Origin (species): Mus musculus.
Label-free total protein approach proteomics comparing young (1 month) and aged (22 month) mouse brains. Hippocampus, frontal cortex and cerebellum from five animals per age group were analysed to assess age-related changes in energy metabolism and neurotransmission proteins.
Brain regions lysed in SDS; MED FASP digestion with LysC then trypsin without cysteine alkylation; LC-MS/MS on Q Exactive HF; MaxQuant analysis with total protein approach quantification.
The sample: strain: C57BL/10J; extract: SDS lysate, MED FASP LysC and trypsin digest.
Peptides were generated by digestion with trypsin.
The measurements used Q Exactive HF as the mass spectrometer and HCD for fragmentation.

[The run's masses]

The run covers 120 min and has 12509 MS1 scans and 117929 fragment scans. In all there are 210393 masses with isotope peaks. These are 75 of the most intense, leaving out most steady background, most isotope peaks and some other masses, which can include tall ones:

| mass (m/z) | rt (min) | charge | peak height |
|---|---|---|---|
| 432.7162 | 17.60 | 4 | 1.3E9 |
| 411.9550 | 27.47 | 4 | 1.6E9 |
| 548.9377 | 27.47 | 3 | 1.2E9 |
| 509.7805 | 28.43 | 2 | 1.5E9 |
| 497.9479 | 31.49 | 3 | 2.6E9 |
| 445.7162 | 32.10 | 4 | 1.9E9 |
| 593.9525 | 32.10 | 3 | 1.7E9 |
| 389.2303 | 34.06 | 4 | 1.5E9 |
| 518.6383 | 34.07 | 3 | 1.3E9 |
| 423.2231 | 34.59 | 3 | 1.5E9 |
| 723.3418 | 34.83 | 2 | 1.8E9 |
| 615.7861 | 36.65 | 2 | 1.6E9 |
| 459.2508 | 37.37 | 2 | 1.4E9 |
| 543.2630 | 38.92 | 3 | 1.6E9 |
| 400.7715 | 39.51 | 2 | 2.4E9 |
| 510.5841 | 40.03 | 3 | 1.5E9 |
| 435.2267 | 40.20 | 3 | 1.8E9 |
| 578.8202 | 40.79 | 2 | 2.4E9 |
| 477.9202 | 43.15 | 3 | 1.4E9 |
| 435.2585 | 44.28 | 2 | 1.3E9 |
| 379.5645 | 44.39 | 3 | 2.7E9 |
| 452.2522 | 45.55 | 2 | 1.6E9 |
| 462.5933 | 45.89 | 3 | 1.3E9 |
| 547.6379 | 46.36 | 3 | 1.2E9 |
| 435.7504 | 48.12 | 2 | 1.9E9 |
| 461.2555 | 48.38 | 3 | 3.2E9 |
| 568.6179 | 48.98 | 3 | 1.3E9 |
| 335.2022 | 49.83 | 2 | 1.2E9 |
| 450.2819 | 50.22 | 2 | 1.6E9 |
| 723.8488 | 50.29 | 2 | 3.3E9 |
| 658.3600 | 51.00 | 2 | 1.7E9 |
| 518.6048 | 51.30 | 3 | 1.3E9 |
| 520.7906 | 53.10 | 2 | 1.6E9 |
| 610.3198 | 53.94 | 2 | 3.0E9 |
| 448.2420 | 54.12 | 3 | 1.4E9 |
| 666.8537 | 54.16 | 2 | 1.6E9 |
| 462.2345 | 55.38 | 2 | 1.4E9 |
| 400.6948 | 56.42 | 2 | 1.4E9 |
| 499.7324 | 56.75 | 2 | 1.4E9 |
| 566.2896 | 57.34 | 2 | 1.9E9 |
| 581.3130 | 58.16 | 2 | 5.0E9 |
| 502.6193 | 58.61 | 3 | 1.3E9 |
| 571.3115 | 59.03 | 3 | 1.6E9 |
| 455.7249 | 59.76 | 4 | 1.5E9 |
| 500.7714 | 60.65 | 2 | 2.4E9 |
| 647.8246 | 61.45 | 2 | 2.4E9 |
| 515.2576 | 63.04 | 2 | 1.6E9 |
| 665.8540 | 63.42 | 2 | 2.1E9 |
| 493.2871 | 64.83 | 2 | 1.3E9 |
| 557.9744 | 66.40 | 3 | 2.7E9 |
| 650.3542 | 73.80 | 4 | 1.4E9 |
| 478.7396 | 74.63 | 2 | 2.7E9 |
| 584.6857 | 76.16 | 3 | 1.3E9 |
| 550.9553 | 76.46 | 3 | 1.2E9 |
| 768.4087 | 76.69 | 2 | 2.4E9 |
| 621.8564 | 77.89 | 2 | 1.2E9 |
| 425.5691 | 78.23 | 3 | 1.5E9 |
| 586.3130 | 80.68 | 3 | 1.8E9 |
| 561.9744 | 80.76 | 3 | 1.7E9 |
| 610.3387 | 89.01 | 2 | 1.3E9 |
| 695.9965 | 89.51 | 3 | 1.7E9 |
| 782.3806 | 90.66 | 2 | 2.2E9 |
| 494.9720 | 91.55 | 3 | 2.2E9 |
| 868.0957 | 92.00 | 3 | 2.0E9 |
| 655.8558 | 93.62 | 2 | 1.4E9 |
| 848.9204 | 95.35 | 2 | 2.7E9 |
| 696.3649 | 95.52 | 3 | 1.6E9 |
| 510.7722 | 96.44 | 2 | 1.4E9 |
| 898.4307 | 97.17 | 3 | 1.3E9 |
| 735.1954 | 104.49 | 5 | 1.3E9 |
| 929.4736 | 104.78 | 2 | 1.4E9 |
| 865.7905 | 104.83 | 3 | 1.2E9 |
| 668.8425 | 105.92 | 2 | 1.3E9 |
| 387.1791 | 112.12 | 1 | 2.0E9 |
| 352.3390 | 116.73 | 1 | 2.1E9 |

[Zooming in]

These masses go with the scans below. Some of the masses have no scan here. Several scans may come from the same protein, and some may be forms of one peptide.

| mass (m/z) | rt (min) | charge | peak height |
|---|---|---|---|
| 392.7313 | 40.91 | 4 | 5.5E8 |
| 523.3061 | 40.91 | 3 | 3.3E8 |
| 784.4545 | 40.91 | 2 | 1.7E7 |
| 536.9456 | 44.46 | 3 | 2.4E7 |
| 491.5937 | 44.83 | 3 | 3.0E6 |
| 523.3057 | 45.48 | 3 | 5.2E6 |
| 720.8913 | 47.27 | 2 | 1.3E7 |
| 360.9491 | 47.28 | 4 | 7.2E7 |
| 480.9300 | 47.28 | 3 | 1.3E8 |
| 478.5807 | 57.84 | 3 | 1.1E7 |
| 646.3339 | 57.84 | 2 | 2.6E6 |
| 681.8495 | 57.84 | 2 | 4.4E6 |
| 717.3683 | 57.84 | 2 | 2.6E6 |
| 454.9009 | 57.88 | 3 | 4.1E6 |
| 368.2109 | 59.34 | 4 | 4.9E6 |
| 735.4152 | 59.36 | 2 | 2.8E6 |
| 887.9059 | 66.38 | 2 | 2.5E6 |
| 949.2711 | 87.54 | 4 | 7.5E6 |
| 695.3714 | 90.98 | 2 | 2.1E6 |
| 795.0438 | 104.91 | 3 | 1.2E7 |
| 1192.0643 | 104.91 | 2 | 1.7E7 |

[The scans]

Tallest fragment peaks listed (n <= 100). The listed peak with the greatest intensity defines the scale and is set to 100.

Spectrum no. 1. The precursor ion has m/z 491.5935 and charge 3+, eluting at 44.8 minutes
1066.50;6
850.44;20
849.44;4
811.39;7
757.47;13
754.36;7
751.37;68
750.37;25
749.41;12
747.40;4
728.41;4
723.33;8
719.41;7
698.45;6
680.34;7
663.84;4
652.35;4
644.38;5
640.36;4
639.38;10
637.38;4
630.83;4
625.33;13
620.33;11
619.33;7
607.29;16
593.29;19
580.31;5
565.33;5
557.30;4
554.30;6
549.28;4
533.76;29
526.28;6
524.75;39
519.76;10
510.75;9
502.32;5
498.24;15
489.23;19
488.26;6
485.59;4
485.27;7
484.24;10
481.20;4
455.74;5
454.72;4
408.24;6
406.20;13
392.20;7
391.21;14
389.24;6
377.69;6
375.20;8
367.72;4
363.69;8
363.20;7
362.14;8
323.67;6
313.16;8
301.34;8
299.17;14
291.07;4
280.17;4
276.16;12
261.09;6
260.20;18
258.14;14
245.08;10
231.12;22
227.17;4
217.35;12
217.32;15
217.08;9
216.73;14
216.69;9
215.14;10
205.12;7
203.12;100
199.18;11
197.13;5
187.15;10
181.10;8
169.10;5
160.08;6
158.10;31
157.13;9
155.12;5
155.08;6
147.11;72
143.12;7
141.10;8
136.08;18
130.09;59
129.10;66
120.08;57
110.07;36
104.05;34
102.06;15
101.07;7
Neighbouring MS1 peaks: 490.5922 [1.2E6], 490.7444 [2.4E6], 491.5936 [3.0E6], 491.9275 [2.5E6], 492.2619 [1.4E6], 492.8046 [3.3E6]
Fragment matches:
  147.11 y1+
  260.20 y2+
  565.33 y5+
  719.41 y7+
  680.34 y11++
  488.26 b3+
  625.33 b4+
  313.16 b4++
  754.36 b5+
  377.69 b5++
  811.39 b6+
  406.20 b6++
  454.72 b7++
  498.24 b8++
  1066.50 b9+
  533.76 b9++
  607.29 b10++
  663.84 b11++
  129.10 y1-H2O+
  130.09 y1-NH3+
  644.38 y6-H2O+
  489.23 b8-H2O++
  524.75 b9-H2O++
  485.59 parent-H2O+++
  102.06 imm E
  110.07 imm H
  120.08 imm F
ID: IW(+31.99)RHEGPSAFLK, probability 85%
Protein: Mitochondrial glutamate carrier 1 (Slc25a22, Q9D6M3)

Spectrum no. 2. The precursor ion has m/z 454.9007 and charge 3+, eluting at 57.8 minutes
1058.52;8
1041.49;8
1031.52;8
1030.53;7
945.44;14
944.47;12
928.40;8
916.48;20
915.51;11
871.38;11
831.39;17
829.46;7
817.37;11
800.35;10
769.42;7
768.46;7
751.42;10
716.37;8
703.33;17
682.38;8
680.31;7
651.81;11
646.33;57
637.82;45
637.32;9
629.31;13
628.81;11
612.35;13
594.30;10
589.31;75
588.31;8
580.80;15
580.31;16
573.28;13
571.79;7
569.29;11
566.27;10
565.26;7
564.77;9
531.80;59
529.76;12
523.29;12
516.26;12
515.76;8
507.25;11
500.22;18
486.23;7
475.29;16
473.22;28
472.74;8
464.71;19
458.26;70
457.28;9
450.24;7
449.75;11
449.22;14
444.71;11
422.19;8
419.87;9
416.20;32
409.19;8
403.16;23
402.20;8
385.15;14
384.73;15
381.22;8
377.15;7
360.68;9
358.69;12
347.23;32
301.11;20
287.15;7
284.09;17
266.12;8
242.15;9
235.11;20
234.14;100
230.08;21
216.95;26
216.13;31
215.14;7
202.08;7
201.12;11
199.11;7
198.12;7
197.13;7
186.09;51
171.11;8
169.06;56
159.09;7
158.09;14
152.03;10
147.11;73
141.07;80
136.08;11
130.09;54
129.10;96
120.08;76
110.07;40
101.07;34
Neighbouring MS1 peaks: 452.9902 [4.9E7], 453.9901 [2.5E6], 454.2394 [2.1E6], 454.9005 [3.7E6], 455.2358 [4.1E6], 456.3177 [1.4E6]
Fragment matches:
  147.11 y1+
  234.14 y2+
  347.23 y3+
  475.29 y4+
  612.35 y5+
  384.73 y6++
  915.51 y7+
  458.26 y7++
  531.80 y8++
  589.31 y9++
  646.33 y10++
  186.09 b2+
  301.11 b3+
  444.71 b7++
  129.10 y1-H2O+
  130.09 y1-NH3+
  216.13 y2-H2O+
  457.28 y4-H2O+
  751.42 y6-NH3+
  449.75 y7-NH3++
  523.29 y8-NH3++
  580.31 y9-H2O++
  580.80 y9-NH3++
  637.32 y10-H2O++
  637.82 y10-NH3++
  169.06 b2-NH3+
  284.09 b3-NH3+
  871.38 b7-NH3+
  500.22 b8-NH3++
  158.09 a2+
  449.22 parent-NH3+++
  201.12 LS internal
  202.08 ND-CO internal
  230.08 ND internal
  242.15 QL internal
  266.12 HQ internal
  377.15 NDF internal
  566.27 DFFR internal
  588.31 FFRH internal
  101.07 imm Q
  110.07 imm H
  120.08 imm F
ID: ANDFFRHQLSK, probability 99%
Protein: Mitochondrial glutamate carrier 1 (Slc25a22, Q9D6M3)

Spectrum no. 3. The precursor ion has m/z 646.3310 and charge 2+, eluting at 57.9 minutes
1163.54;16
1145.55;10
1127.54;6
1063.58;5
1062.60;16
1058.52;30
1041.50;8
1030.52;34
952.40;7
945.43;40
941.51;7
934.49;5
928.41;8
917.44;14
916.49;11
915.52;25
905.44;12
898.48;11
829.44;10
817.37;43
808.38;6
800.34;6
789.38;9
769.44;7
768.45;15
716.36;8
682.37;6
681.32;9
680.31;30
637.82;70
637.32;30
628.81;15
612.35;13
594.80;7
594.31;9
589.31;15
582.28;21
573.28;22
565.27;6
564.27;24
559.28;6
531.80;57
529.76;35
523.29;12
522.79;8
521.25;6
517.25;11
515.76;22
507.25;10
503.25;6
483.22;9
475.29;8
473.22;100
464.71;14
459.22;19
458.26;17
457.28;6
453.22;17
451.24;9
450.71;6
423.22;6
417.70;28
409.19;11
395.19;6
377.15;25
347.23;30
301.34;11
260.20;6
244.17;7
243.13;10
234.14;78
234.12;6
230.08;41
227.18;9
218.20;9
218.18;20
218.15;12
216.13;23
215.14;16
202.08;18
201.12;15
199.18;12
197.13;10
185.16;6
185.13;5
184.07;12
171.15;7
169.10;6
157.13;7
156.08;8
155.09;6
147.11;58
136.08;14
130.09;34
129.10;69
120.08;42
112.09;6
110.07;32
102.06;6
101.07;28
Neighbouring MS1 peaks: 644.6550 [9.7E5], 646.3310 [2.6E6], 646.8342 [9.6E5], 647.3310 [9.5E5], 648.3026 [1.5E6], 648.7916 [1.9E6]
Relative to scan 2, the neutral mass is about 71.03 Da lighter. Shared peaks include that scan's y2+, y3+, y4+, y5+, y7+, y7++, y8++ and y9++. Shifted by that mass, divided by the ion's charge: scan 2's b3+ to 230.08 (b2+ here), b7++ to 409.19 (b6++ here).
Fragment matches:
  147.11 y1+
  234.14 y2+
  347.23 y3+
  475.29 y4+
  612.35 y5+
  768.45 y6+
  915.52 y7+
  458.26 y7++
  531.80 y8++
  589.31 y9++
  230.08 b2+
  377.15 b3+
  680.31 b5+
  817.37 b6+
  409.19 b6++
  945.43 b7+
  473.22 b7++
  1058.52 b8+
  529.76 b8++
  1145.55 b9+
  573.28 b9++
  129.10 y1-H2O+
  130.09 y1-NH3+
  216.13 y2-H2O+
  457.28 y4-H2O+
  898.48 y7-NH3+
  522.79 y8-H2O++
  523.29 y8-NH3++
  928.41 b7-NH3+
  464.71 b7-NH3++
  1041.50 b8-NH3+
  521.25 b8-NH3++
  1127.54 b9-H2O+
  564.27 b9-H2O++
  202.08 a2+
  917.44 a7+
  1030.52 a8+
  637.32 parent-H2O++
  637.82 parent-NH3++
  201.12 LS internal
  101.07 imm Q
  110.07 imm H
  112.09 imm R-NH3
  120.08 imm F
ID: NDFFRHQLSK, probability 99%
Protein: Mitochondrial glutamate carrier 1 (Slc25a22, Q9D6M3)

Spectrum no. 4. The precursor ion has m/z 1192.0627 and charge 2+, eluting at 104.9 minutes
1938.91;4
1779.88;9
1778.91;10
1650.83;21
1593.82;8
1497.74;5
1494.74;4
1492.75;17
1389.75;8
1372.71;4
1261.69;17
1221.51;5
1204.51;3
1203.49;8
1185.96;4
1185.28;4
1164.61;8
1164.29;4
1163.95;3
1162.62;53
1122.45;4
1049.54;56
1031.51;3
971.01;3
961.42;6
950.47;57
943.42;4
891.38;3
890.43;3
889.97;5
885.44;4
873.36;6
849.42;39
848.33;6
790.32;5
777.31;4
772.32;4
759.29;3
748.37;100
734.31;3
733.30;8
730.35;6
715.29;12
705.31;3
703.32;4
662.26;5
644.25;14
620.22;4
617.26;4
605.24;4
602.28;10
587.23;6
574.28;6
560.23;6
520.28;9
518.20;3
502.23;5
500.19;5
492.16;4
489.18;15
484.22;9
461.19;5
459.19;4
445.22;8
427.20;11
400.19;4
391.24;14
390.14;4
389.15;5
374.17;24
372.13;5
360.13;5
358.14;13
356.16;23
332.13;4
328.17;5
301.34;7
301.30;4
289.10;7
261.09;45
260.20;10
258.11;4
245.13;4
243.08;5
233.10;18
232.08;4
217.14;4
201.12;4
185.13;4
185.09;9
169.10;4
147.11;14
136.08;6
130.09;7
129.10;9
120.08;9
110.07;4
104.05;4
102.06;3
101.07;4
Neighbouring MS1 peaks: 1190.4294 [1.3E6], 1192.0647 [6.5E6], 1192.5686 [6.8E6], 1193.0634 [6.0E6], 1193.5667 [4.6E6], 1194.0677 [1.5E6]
Fragment matches:
  147.11 y1+
  260.20 y2+
  391.24 y3+
  520.28 y4+
  748.37 y6+
  849.42 y7+
  950.47 y8+
  1049.54 y9+
  1162.62 y10+
  1261.69 y11+
  1389.75 y12+
  1492.75 y13+
  1593.82 y14+
  1650.83 y15+
  1938.91 y19+
  261.09 b2+
  374.17 b3+
  445.22 b4+
  502.23 b5+
  605.24 b6+
  662.26 b7+
  733.30 b8+
  790.32 b9+
  891.38 b10+
  1122.45 b12+
  1221.51 b13+
  129.10 y1-H2O+
  130.09 y1-NH3+
  1031.51 y9-H2O+
  1372.71 y12-NH3+
  243.08 b2-H2O+
  356.16 b3-H2O+
  427.20 b4-H2O+
  484.22 b5-H2O+
  587.23 b6-H2O+
  644.25 b7-H2O+
  715.29 b8-H2O+
  772.32 b9-H2O+
  873.36 b10-H2O+
  1203.49 b13-H2O+
  102.06 a1+
  233.10 a2+
  705.31 a8+
  185.13 LA internal
  201.12 VT internal
  217.14 ML-CO internal
  232.08 CQ internal
  245.13 ML internal
  289.10 AGCG internal
  390.14 GTCQ internal
  459.19 TPME internal
  489.18 PMEM internal
  101.07 imm Q
  104.05 imm M
ID: EMLAGCGAGTCQVIVTTPMEMLK, probability 99%
Protein: Mitochondrial glutamate carrier 1 (Slc25a22, Q9D6M3)

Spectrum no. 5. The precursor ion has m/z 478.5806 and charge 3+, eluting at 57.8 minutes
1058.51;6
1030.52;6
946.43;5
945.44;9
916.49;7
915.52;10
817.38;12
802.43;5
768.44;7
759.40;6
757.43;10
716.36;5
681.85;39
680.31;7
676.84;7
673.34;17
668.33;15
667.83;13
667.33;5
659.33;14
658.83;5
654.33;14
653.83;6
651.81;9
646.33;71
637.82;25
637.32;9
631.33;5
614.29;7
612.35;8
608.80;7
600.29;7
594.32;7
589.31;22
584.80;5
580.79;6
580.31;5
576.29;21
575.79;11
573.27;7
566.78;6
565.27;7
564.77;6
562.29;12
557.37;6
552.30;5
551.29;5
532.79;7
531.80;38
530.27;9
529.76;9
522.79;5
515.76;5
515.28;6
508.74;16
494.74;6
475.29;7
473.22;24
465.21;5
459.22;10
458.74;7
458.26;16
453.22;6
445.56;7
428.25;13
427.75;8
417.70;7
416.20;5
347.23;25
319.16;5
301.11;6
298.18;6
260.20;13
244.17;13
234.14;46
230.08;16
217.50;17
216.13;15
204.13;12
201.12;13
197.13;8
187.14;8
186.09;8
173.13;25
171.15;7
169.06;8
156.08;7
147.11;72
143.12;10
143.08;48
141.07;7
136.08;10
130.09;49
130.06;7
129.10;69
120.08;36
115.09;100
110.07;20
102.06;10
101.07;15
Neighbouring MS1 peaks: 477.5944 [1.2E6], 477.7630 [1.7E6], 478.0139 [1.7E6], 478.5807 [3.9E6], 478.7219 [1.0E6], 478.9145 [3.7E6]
Against scan 2, the neutral mass is about 71.04 Da heavier. The peaks in common include scan 2's y3+, y4+, y5+, y7+, y7++, y8++, y9++ and y10++.
Fragment matches:
  147.11 y1+
  234.14 y2+
  347.23 y3+
  475.29 y4+
  612.35 y5+
  768.44 y6+
  915.52 y7+
  458.26 y7++
  531.80 y8++
  589.31 y9++
  646.33 y10++
  681.85 y11++
  143.08 b2+
  129.10 y1-H2O+
  130.09 y1-NH3+
  216.13 y2-H2O+
  522.79 y8-H2O++
  580.31 y9-H2O++
  580.79 y9-NH3++
  637.32 y10-H2O++
  637.82 y10-NH3++
  673.34 y11-NH3++
  115.09 a2+
  173.13 LS-CO internal
  186.09 AN internal
  201.12 LS internal
  230.08 ND internal
  301.11 AND internal
  101.07 imm Q
  110.07 imm H
  120.08 imm F
ID: AANDFFRHQLSK, probability 99%
Protein: Mitochondrial glutamate carrier 1 (Slc25a22, Q9D6M3)

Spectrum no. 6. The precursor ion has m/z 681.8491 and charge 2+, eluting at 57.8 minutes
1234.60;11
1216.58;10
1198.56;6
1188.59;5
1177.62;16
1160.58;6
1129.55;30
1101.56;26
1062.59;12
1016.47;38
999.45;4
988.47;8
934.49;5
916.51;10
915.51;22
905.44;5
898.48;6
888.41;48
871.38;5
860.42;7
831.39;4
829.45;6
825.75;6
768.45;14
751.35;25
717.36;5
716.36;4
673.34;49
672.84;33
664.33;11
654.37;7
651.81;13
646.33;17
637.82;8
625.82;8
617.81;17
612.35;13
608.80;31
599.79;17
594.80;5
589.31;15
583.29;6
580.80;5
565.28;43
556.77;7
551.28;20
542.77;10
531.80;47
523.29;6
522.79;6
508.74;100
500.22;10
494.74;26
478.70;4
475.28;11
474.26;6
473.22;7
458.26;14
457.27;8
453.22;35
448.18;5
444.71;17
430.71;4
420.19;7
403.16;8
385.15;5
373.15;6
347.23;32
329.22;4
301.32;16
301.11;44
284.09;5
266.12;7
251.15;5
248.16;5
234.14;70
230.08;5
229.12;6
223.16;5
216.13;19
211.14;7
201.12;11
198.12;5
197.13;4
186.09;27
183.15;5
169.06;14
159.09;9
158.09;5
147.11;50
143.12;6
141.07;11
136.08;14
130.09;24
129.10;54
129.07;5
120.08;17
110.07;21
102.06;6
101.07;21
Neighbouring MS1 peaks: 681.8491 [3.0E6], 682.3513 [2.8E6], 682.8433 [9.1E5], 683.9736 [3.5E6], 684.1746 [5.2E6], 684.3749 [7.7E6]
The same neutral mass as scan 2, in a different charge state and at about the same time. Shared peaks include scan 2's y3+, y4+, y5+, y7+, y7++, y8++, y9++ and y10++.
Fragment matches:
  147.11 y1+
  234.14 y2+
  347.23 y3+
  475.28 y4+
  612.35 y5+
  768.45 y6+
  915.51 y7+
  458.26 y7++
  1062.59 y8+
  531.80 y8++
  1177.62 y9+
  589.31 y9++
  646.33 y10++
  186.09 b2+
  301.11 b3+
  448.18 b4+
  751.35 b6+
  888.41 b7+
  444.71 b7++
  1016.47 b8+
  508.74 b8++
  1129.55 b9+
  565.28 b9++
  1216.58 b10+
  608.80 b10++
  129.10 y1-H2O+
  130.09 y1-NH3+
  216.13 y2-H2O+
  329.22 y3-H2O+
  457.27 y4-H2O+
  898.48 y7-NH3+
  522.79 y8-H2O++
  523.29 y8-NH3++
  1160.58 y9-NH3+
  580.80 y9-NH3++
  637.82 y10-NH3++
  169.06 b2-NH3+
  284.09 b3-NH3+
  871.38 b7-NH3+
  999.45 b8-NH3+
  500.22 b8-NH3++
  556.77 b9-NH3++
  1198.56 b10-H2O+
  599.79 b10-H2O++
  158.09 a2+
  420.19 a4+
  860.42 a7+
  988.47 a8+
  1101.56 a9+
  1188.59 a10+
  672.84 parent-H2O++
  673.34 parent-NH3++
  201.12 LS internal
  230.08 ND internal
  266.12 HQ internal
  101.07 imm Q
  110.07 imm H
  120.08 imm F
ID: ANDFFRHQLSK, probability 99%
Protein: Mitochondrial glutamate carrier 1 (Slc25a22, Q9D6M3)

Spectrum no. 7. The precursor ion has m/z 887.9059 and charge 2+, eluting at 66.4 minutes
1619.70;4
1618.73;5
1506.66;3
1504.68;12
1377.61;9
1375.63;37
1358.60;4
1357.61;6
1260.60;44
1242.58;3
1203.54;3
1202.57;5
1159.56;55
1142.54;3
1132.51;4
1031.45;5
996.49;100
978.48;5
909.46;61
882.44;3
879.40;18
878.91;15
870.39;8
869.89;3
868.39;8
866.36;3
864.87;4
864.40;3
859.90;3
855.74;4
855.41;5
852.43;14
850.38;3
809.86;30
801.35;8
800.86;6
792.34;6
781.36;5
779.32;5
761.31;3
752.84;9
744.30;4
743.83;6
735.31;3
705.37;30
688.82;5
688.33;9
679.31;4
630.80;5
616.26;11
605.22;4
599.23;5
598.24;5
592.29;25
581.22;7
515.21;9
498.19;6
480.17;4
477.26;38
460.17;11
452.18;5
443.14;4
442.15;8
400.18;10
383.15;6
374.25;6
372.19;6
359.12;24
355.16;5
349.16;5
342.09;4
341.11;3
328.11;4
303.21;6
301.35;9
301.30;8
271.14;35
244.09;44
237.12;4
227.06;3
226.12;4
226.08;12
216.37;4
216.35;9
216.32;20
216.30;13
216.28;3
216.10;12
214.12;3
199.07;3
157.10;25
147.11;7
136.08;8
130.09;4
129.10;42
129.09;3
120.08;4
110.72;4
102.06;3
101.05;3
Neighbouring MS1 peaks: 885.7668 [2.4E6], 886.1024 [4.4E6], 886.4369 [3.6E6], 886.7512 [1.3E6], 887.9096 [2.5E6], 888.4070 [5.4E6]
Fragment matches:
  147.11 y1+
  303.21 y2+
  374.25 y3+
  477.26 y4+
  592.29 y5+
  705.37 y6+
  852.43 y7+
  909.46 y8+
  996.49 y9+
  1159.56 y10+
  1260.60 y11+
  630.80 y11++
  1375.63 y12+
  688.33 y12++
  1504.68 y13+
  752.84 y13++
  1618.73 y14+
  809.86 y14++
  157.10 b2+
  271.14 b3+
  400.18 b4+
  515.21 b5+
  616.26 b6+
  779.32 b7+
  866.36 b8+
  130.09 y1-NH3+
  978.48 y9-H2O+
  1242.58 y11-H2O+
  1357.61 y12-H2O+
  1358.60 y12-NH3+
  679.31 y12-H2O++
  743.83 y13-H2O++
  800.86 y14-H2O++
  801.35 y14-NH3++
  850.38 y15-H2O++
  383.15 b4-NH3+
  498.19 b5-NH3+
  599.23 b6-NH3+
  761.31 b7-H2O+
  129.10 a2+
  372.19 a4+
  879.40 parent-NH3++
  214.12 VN internal
  216.10 NE-CO internal
  226.08 NE-H2O internal
  244.09 NE internal
  341.11 NED-H2O internal
  359.12 NED internal
  460.17 NEDT internal
  102.06 imm E
  120.08 imm F
  136.08 imm Y
ID: GVNEDTYSGFLDCARK, probability 99%
Protein: Mitochondrial glutamate carrier 1 (Slc25a22, Q9D6M3)

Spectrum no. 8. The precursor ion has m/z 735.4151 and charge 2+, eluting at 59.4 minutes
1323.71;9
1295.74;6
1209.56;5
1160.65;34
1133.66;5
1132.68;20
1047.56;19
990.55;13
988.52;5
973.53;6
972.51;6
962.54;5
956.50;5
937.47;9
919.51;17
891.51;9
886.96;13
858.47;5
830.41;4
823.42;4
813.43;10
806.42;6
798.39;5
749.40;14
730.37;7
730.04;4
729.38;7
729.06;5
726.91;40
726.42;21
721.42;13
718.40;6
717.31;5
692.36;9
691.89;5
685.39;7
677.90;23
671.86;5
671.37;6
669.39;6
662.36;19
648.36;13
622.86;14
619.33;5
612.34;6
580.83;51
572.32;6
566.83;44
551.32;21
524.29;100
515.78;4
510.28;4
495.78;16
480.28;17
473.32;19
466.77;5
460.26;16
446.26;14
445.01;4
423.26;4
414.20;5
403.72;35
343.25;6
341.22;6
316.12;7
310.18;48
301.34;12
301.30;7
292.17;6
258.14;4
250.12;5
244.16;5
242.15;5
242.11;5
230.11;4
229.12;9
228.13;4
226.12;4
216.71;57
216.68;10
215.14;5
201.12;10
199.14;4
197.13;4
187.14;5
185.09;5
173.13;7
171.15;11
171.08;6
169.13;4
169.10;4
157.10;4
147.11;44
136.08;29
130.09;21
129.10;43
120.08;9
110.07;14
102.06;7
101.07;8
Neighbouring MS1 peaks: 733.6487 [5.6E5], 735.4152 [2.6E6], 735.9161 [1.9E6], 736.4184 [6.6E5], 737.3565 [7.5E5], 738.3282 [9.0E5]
Fragment matches:
  147.11 y1+
  310.18 y2+
  423.26 y3+
  480.28 y4+
  551.32 y5+
  721.42 y7+
  858.47 y8+
  972.51 y9+
  677.90 y12++
  229.12 b2+
  612.34 b5+
  749.40 b6+
  806.42 b7+
  403.72 b7++
  919.51 b8+
  460.26 b8++
  990.55 b9+
  495.78 b9++
  1047.56 b10+
  524.29 b10++
  1160.65 b11+
  580.83 b11++
  1323.71 b12+
  662.36 b12++
  129.10 y1-H2O+
  130.09 y1-NH3+
  292.17 y2-H2O+
  669.39 y12-NH3++
  973.53 b9-NH3+
  515.78 b10-NH3++
  572.32 b11-NH3++
  201.12 a2+
  726.42 parent-H2O++
  726.91 parent-NH3++
  242.15 GIA internal
  110.07 imm H
  136.08 imm Y
ID: DLLRNHGIAGLYK, probability 99%
Protein: Mitochondrial glutamate carrier 1 (Slc25a22, Q9D6M3)

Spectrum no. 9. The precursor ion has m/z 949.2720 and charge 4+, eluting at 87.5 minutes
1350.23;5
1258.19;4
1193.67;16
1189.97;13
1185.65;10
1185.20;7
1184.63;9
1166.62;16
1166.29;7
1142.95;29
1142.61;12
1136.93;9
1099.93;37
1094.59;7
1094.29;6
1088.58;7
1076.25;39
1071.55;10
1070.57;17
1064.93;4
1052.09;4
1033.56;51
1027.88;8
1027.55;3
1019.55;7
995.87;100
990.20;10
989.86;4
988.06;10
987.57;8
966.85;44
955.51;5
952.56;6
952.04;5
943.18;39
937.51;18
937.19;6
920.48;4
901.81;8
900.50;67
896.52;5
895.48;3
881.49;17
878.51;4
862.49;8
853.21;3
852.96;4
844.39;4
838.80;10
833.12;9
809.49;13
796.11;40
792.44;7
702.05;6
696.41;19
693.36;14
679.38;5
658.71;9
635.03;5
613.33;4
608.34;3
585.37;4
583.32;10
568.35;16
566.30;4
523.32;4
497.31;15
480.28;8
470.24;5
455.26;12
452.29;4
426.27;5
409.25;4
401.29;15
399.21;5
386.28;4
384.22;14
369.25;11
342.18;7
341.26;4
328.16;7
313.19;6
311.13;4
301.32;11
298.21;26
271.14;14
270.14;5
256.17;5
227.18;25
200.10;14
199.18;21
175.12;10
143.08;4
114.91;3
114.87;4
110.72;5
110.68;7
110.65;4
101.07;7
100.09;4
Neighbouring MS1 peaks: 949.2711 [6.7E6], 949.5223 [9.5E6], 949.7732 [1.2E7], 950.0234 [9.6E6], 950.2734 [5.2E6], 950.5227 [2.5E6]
Fragment matches:
  175.12 y1+
  401.29 y3+
  952.04 y17++
  635.03 y17+++
  987.57 y18++
  658.71 y18+++
  1052.09 y19++
  1193.67 y22++
  796.11 y22+++
  838.80 y23+++
  881.49 y25+++
  1350.23 y26++
  900.50 y26+++
  943.18 y27+++
  966.85 y28+++
  995.87 y29+++
  1033.56 y30+++
  1076.25 y31+++
  1099.93 y32+++
  1142.61 y33+++
  1166.29 y34+++
  1189.97 y35+++
  227.18 b2+
  298.21 b3+
  369.25 b4+
  497.31 b5+
  568.35 b6+
  696.41 b7+
  809.49 b8+
  896.52 b9+
  480.28 b5-NH3+
  679.38 b7-NH3+
  878.51 b9-H2O+
  199.18 a2+
  341.26 a4+
  143.08 AA internal
  200.10 AQ internal
  256.17 LAA internal
  270.14 PTA internal
  271.14 AAQ internal
  313.19 AQL internal
  328.16 QAQ internal
  342.18 AAQA internal
  384.22 LAAQ internal
  101.07 imm Q
  1142.95 y33+++ M+1
  1166.62 y34+++ M+1
ID: ILAAQAQLSAQGGAQPSVEAPAPPRPTATQLTRDLLR, probability 99%
Protein: Mitochondrial glutamate carrier 1 (Slc25a22, Q9D6M3)

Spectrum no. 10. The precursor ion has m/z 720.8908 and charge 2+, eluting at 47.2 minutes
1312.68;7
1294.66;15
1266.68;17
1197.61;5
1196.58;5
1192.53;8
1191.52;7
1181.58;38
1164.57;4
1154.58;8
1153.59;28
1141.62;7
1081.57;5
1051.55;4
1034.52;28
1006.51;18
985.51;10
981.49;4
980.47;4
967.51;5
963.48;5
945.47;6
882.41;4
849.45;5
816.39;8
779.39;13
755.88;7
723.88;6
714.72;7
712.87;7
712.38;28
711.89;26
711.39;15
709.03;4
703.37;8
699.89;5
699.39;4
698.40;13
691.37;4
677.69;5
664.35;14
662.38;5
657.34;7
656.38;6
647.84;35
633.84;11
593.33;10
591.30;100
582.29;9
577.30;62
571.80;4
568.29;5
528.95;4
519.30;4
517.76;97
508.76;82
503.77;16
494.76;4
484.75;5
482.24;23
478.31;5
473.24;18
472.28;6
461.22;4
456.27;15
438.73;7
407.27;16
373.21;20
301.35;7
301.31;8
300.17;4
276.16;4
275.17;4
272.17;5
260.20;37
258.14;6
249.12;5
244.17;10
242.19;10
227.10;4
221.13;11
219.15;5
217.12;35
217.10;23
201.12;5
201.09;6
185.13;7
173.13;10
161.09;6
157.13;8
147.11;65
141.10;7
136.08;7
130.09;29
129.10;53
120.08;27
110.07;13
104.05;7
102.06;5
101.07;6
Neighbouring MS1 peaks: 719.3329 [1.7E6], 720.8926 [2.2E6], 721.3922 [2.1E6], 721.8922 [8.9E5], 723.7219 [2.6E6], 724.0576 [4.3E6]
Relative to scan 1, this peptide measures about 31.99 Da lighter. The peaks in common include scan 1's y1+ and y2+. Shifted by that mass, divided by the ion's charge: scan 1's b3+ to 456.27, b4+ to 593.33, b6+ to 779.39, b7++ to 438.73, b8++ to 482.24.
Fragment matches:
  147.11 y1+
  260.20 y2+
  407.27 y3+
  662.38 y6+
  985.51 y9+
  664.35 y11++
  300.17 b2+
  456.27 b3+
  593.33 b4+
  779.39 b6+
  438.73 b7++
  963.48 b8+
  482.24 b8++
  1034.52 b9+
  517.76 b9++
  1181.58 b10+
  591.30 b10++
  1294.66 b11+
  647.84 b11++
  129.10 y1-H2O+
  130.09 y1-NH3+
  242.19 y2-H2O+
  967.51 y9-H2O+
  945.47 b8-H2O+
  473.24 b8-H2O++
  508.76 b9-H2O++
  582.29 b10-H2O++
  272.17 a2+
  1006.51 a9+
  1153.59 a10+
  1266.68 a11+
  711.89 parent-H2O++
  712.38 parent-NH3++
  102.06 imm E
  110.07 imm H
  120.08 imm F
ID: IWRHEGPSAFLK, probability 99%
Protein: Mitochondrial glutamate carrier 1 (Slc25a22, Q9D6M3)

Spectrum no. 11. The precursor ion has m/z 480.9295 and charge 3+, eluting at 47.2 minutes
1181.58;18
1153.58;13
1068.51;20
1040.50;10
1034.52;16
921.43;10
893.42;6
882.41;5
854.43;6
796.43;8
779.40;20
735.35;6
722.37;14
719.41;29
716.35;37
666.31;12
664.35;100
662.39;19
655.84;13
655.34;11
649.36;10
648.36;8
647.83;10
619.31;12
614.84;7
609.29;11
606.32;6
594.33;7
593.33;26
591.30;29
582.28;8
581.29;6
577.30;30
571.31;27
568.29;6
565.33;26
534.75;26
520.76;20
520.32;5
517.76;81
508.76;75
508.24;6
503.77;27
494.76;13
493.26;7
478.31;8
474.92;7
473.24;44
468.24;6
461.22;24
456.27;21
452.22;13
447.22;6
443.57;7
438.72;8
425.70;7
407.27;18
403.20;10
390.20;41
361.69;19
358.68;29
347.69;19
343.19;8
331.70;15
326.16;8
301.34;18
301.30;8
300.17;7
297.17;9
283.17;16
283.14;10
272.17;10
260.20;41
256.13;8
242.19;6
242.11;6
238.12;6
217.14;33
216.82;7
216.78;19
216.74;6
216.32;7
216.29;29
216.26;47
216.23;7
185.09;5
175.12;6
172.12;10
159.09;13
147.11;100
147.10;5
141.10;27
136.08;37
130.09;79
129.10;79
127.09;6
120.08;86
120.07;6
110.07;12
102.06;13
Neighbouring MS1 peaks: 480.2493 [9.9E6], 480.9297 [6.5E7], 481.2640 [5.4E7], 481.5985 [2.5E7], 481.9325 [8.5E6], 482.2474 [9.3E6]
The same neutral mass as scan 10, at another charge and at about the same time. The peaks in common include scan 10's b10+, b10++, b11++, y1+, y2+, y3+, y6+ and y11++.
Fragment matches:
  147.11 y1+
  260.20 y2+
  407.27 y3+
  478.31 y4+
  565.33 y5+
  283.17 y5++
  662.39 y6+
  331.70 y6++
  719.41 y7+
  493.26 y9++
  571.31 y10++
  664.35 y11++
  300.17 b2+
  456.27 b3+
  593.33 b4+
  297.17 b4++
  722.37 b5+
  361.69 b5++
  779.40 b6+
  390.20 b6++
  438.72 b7++
  1034.52 b9+
  517.76 b9++
  1181.58 b10+
  591.30 b10++
  647.83 b11++
  129.10 y1-H2O+
  130.09 y1-NH3+
  242.19 y2-H2O+
  655.34 y11-H2O++
  655.84 y11-NH3++
  473.24 b8-H2O++
  508.76 b9-H2O++
  582.28 b10-H2O++
  272.17 a2+
  1153.58 a10+
  474.92 parent-H2O+++
  185.09 PS internal
  238.12 PSA-H2O internal
  242.11 GPS internal
  256.13 PSA internal
  343.19 WR internal
  403.20 PSAF internal
  609.29 WRHE internal
  102.06 imm E
  110.07 imm H
  120.08 imm F
  159.09 imm W
ID: IWRHEGPSAFLK, probability 99%
Protein: Mitochondrial glutamate carrier 1 (Slc25a22, Q9D6M3)

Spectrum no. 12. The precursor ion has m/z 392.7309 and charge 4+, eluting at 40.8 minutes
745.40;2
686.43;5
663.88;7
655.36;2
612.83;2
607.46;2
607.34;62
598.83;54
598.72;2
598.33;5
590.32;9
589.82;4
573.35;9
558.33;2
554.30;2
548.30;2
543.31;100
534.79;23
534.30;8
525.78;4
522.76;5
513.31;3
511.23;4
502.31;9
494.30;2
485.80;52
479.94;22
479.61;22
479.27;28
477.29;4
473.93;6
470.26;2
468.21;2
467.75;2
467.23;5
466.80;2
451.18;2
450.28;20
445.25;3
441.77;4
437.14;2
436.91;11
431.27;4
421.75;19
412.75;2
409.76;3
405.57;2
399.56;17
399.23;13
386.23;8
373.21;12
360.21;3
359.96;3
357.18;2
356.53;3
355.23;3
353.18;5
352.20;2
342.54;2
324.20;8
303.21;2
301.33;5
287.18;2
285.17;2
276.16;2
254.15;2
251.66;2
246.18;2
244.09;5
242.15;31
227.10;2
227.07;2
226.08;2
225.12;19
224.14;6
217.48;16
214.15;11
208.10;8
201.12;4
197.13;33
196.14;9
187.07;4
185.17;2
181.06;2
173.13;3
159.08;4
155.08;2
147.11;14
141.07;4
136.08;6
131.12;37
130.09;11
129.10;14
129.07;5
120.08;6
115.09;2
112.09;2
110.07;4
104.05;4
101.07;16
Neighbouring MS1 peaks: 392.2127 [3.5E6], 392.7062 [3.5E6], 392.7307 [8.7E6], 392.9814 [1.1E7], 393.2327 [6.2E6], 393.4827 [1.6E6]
Fragment matches:
  147.11 y1+
  303.21 y2+
  431.27 y3+
  502.31 y4+
  251.66 y4++
  573.35 y5+
  287.18 y5++
  686.43 y6+
  450.28 y8++
  485.80 y9++
  324.20 y9+++
  543.31 y10++
  607.34 y11++
  663.88 y12++
  242.15 b2+
  355.23 b3+
  129.10 y1-H2O+
  130.09 y1-NH3+
  441.77 y8-NH3++
  477.29 y9-NH3++
  598.33 y11-H2O++
  598.83 y11-NH3++
  224.14 b2-H2O+
  225.12 b2-NH3+
  214.15 a2+
  129.07 AG internal
  159.08 DA-CO internal
  187.07 DA internal
  244.09 QD internal
  285.17 QR internal
  101.07 imm Q
  112.09 imm R-NH3
ID: IQLQDAGRIAAQRK, probability 99%
Protein: Mitochondrial glutamate carrier 1 (Slc25a22, Q9D6M3)

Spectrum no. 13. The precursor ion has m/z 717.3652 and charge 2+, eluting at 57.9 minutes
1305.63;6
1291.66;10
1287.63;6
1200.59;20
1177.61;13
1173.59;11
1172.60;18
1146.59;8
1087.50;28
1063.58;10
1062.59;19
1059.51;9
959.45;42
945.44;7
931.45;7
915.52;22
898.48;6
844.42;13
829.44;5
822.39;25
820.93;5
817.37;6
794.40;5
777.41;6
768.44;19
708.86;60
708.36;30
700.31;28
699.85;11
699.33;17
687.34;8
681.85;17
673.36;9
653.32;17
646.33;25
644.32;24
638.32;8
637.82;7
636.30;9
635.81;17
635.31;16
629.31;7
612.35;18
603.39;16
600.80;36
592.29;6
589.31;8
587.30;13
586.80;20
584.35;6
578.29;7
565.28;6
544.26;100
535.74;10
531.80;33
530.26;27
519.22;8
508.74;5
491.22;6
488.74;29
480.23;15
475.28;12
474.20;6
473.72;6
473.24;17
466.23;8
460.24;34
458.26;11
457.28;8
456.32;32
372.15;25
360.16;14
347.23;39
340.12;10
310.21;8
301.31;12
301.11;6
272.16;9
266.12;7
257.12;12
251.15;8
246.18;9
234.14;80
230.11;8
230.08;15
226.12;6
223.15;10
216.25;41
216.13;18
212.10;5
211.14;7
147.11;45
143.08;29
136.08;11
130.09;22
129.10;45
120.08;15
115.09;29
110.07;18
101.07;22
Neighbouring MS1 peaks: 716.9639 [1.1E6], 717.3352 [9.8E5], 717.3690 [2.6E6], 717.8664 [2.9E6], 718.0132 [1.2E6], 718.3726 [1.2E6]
Same neutral mass as scan 5, at another charge and at about the same time. Shared peaks include scan 5's y5+, y6+, y7+, y7++, y8++, y9++, y10++ and y11++.
Fragment matches:
  147.11 y1+
  234.14 y2+
  347.23 y3+
  475.28 y4+
  612.35 y5+
  768.44 y6+
  915.52 y7+
  458.26 y7++
  1062.59 y8+
  531.80 y8++
  1177.61 y9+
  589.31 y9++
  1291.66 y10+
  646.33 y10++
  681.85 y11++
  143.08 b2+
  257.12 b3+
  372.15 b4+
  519.22 b5+
  822.39 b7+
  959.45 b8+
  480.23 b8++
  1087.50 b9+
  544.26 b9++
  1200.59 b10+
  600.80 b10++
  1287.63 b11+
  644.32 b11++
  129.10 y1-H2O+
  130.09 y1-NH3+
  216.13 y2-H2O+
  457.28 y4-H2O+
  898.48 y7-NH3+
  637.82 y10-NH3++
  535.74 b9-NH3++
  592.29 b10-NH3++
  635.31 b11-H2O++
  635.81 b11-NH3++
  115.09 a2+
  491.22 a5+
  794.40 a7+
  931.45 a8+
  1059.51 a9+
  1172.60 a10+
  708.36 parent-H2O++
  708.86 parent-NH3++
  230.08 ND internal
  266.12 HQ internal
  301.11 AND internal
  101.07 imm Q
  110.07 imm H
  120.08 imm F
  638.32 y10-NH3++ M+1
ID: AANDFFRHQLSK, probability 99%
Protein: Mitochondrial glutamate carrier 1 (Slc25a22, Q9D6M3)

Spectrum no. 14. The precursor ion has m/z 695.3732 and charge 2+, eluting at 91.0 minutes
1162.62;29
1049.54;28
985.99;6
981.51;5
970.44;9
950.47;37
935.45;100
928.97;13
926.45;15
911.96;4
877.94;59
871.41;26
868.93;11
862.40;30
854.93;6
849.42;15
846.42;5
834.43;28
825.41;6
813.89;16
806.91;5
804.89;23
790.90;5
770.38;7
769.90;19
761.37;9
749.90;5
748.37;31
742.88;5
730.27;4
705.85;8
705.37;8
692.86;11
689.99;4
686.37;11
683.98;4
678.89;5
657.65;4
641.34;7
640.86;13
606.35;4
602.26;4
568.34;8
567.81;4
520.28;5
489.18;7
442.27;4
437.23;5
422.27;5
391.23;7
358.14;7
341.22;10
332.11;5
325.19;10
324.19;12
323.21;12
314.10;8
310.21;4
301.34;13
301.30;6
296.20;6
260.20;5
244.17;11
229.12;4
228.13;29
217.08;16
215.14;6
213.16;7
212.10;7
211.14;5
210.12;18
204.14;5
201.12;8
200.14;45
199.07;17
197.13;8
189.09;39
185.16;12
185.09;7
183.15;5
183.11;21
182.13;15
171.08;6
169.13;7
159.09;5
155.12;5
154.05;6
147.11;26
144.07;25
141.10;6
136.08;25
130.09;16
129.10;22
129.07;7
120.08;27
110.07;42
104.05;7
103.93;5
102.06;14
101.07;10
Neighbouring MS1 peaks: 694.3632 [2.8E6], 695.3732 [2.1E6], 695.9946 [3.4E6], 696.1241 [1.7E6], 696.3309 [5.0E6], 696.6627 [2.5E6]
Compared with scan 4, this peptide measures about 993.38 Da lighter. Shared peaks include scan 4's y2+, y3+, y4+, y6+, y7+, y8+, y9+ and y10+.
Fragment matches:
  147.11 y1+
  260.20 y2+
  391.23 y3+
  520.28 y4+
  748.37 y6+
  849.42 y7+
  950.47 y8+
  1049.54 y9+
  1162.62 y10+
  228.13 b2+
  341.22 b3+
  129.10 y1-H2O+
  130.09 y1-NH3+
  210.12 b2-H2O+
  323.21 b3-H2O+
  324.19 b3-NH3+
  422.27 b4-H2O+
  981.51 b9-H2O+
  101.07 a1+
  200.14 a2+
  686.37 parent-H2O++
  358.14 PME internal
  489.18 PMEM internal
  102.06 imm E
  104.05 imm M
ID: QVIVTTPMEMLK, probability 90%
Protein: Mitochondrial glutamate carrier 1 (Slc25a22, Q9D6M3)

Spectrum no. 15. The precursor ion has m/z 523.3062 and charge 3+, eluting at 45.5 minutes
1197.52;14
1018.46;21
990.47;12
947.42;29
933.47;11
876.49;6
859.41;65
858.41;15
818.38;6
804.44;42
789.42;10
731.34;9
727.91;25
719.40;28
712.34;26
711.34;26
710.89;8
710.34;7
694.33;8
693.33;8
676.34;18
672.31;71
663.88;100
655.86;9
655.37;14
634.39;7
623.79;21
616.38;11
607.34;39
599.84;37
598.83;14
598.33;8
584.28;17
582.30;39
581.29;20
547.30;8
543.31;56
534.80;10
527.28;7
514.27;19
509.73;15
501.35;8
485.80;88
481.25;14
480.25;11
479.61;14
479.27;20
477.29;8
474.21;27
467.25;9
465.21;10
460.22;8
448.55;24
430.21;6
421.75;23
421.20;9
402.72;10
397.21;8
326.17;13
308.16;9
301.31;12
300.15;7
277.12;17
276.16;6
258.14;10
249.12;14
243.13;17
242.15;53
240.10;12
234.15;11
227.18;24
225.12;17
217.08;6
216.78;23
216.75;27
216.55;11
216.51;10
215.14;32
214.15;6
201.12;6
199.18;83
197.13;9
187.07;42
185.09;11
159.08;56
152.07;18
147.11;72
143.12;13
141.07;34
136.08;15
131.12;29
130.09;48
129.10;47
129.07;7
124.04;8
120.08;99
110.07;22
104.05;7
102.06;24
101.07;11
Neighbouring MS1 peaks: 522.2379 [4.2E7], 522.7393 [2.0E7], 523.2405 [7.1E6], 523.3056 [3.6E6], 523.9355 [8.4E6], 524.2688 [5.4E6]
Same neutral mass as scan 12, at another charge, but 5 min later. Shared peaks include scan 12's b2+, y1+, y9++, y10++, y11++ and y12++.
Fragment matches:
  147.11 y1+
  485.80 y9++
  543.31 y10++
  607.34 y11++
  663.88 y12++
  727.91 y13++
  242.15 b2+
  129.10 y1-H2O+
  130.09 y1-NH3+
  477.29 y9-NH3++
  534.80 y10-NH3++
  598.33 y11-H2O++
  598.83 y11-NH3++
  655.37 y12-NH3++
  719.40 y13-NH3++
  225.12 b2-NH3+
  581.29 b5-NH3+
  214.15 a2+
  101.07 imm Q
ID: IQLQDAGRIAAQRK, probability 90%
Protein: Mitochondrial glutamate carrier 1 (Slc25a22, Q9D6M3)

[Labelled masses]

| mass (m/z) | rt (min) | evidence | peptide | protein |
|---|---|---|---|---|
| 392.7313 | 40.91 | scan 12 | IQLQDAGRIAAQRK | Slc25a22 |
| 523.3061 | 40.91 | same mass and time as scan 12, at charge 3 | IQLQDAGRIAAQRK | Slc25a22 |
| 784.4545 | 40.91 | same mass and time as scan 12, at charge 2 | IQLQDAGRIAAQRK | Slc25a22 |
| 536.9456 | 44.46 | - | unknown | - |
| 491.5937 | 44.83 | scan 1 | IW(+31.99)RHEGPSAFLK | Slc25a22 |
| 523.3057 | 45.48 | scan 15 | IQLQDAGRIAAQRK | Slc25a22 |
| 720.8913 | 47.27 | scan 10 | IWRHEGPSAFLK | Slc25a22 |
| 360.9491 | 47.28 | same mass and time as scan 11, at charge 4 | IWRHEGPSAFLK | Slc25a22 |
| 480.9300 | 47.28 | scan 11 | IWRHEGPSAFLK | Slc25a22 |
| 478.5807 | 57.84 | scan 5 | AANDFFRHQLSK | Slc25a22 |
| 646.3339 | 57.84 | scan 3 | NDFFRHQLSK | Slc25a22 |
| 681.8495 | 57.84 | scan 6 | ANDFFRHQLSK | Slc25a22 |
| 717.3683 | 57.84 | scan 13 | AANDFFRHQLSK | Slc25a22 |
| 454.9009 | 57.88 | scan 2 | ANDFFRHQLSK | Slc25a22 |
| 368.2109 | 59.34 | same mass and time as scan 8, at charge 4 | DLLRNHGIAGLYK | Slc25a22 |
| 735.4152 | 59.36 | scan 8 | DLLRNHGIAGLYK | Slc25a22 |
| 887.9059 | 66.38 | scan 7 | GVNEDTYSGFLDCARK | Slc25a22 |
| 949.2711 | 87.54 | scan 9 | ILAAQAQLSAQGGAQPSVEAPAPPRPTATQLTRDLLR | Slc25a22 |
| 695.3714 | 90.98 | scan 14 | QVIVTTPMEMLK | Slc25a22 |
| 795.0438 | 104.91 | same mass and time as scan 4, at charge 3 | EMLAGCGAGTCQVIVTTPMEMLK | Slc25a22 |
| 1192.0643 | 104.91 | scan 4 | EMLAGCGAGTCQVIVTTPMEMLK | Slc25a22 |

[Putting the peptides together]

- Scans 1, 2, 3, 4, 5, 6, 7, 8, 9, 10, 11, 12, 13, 14 and 15: 10 peptides of Mitochondrial glutamate carrier 1 (Slc25a22, Q9D6M3). These scans cover residues 85-96, 106-188 and 259-286 of its 323 residues.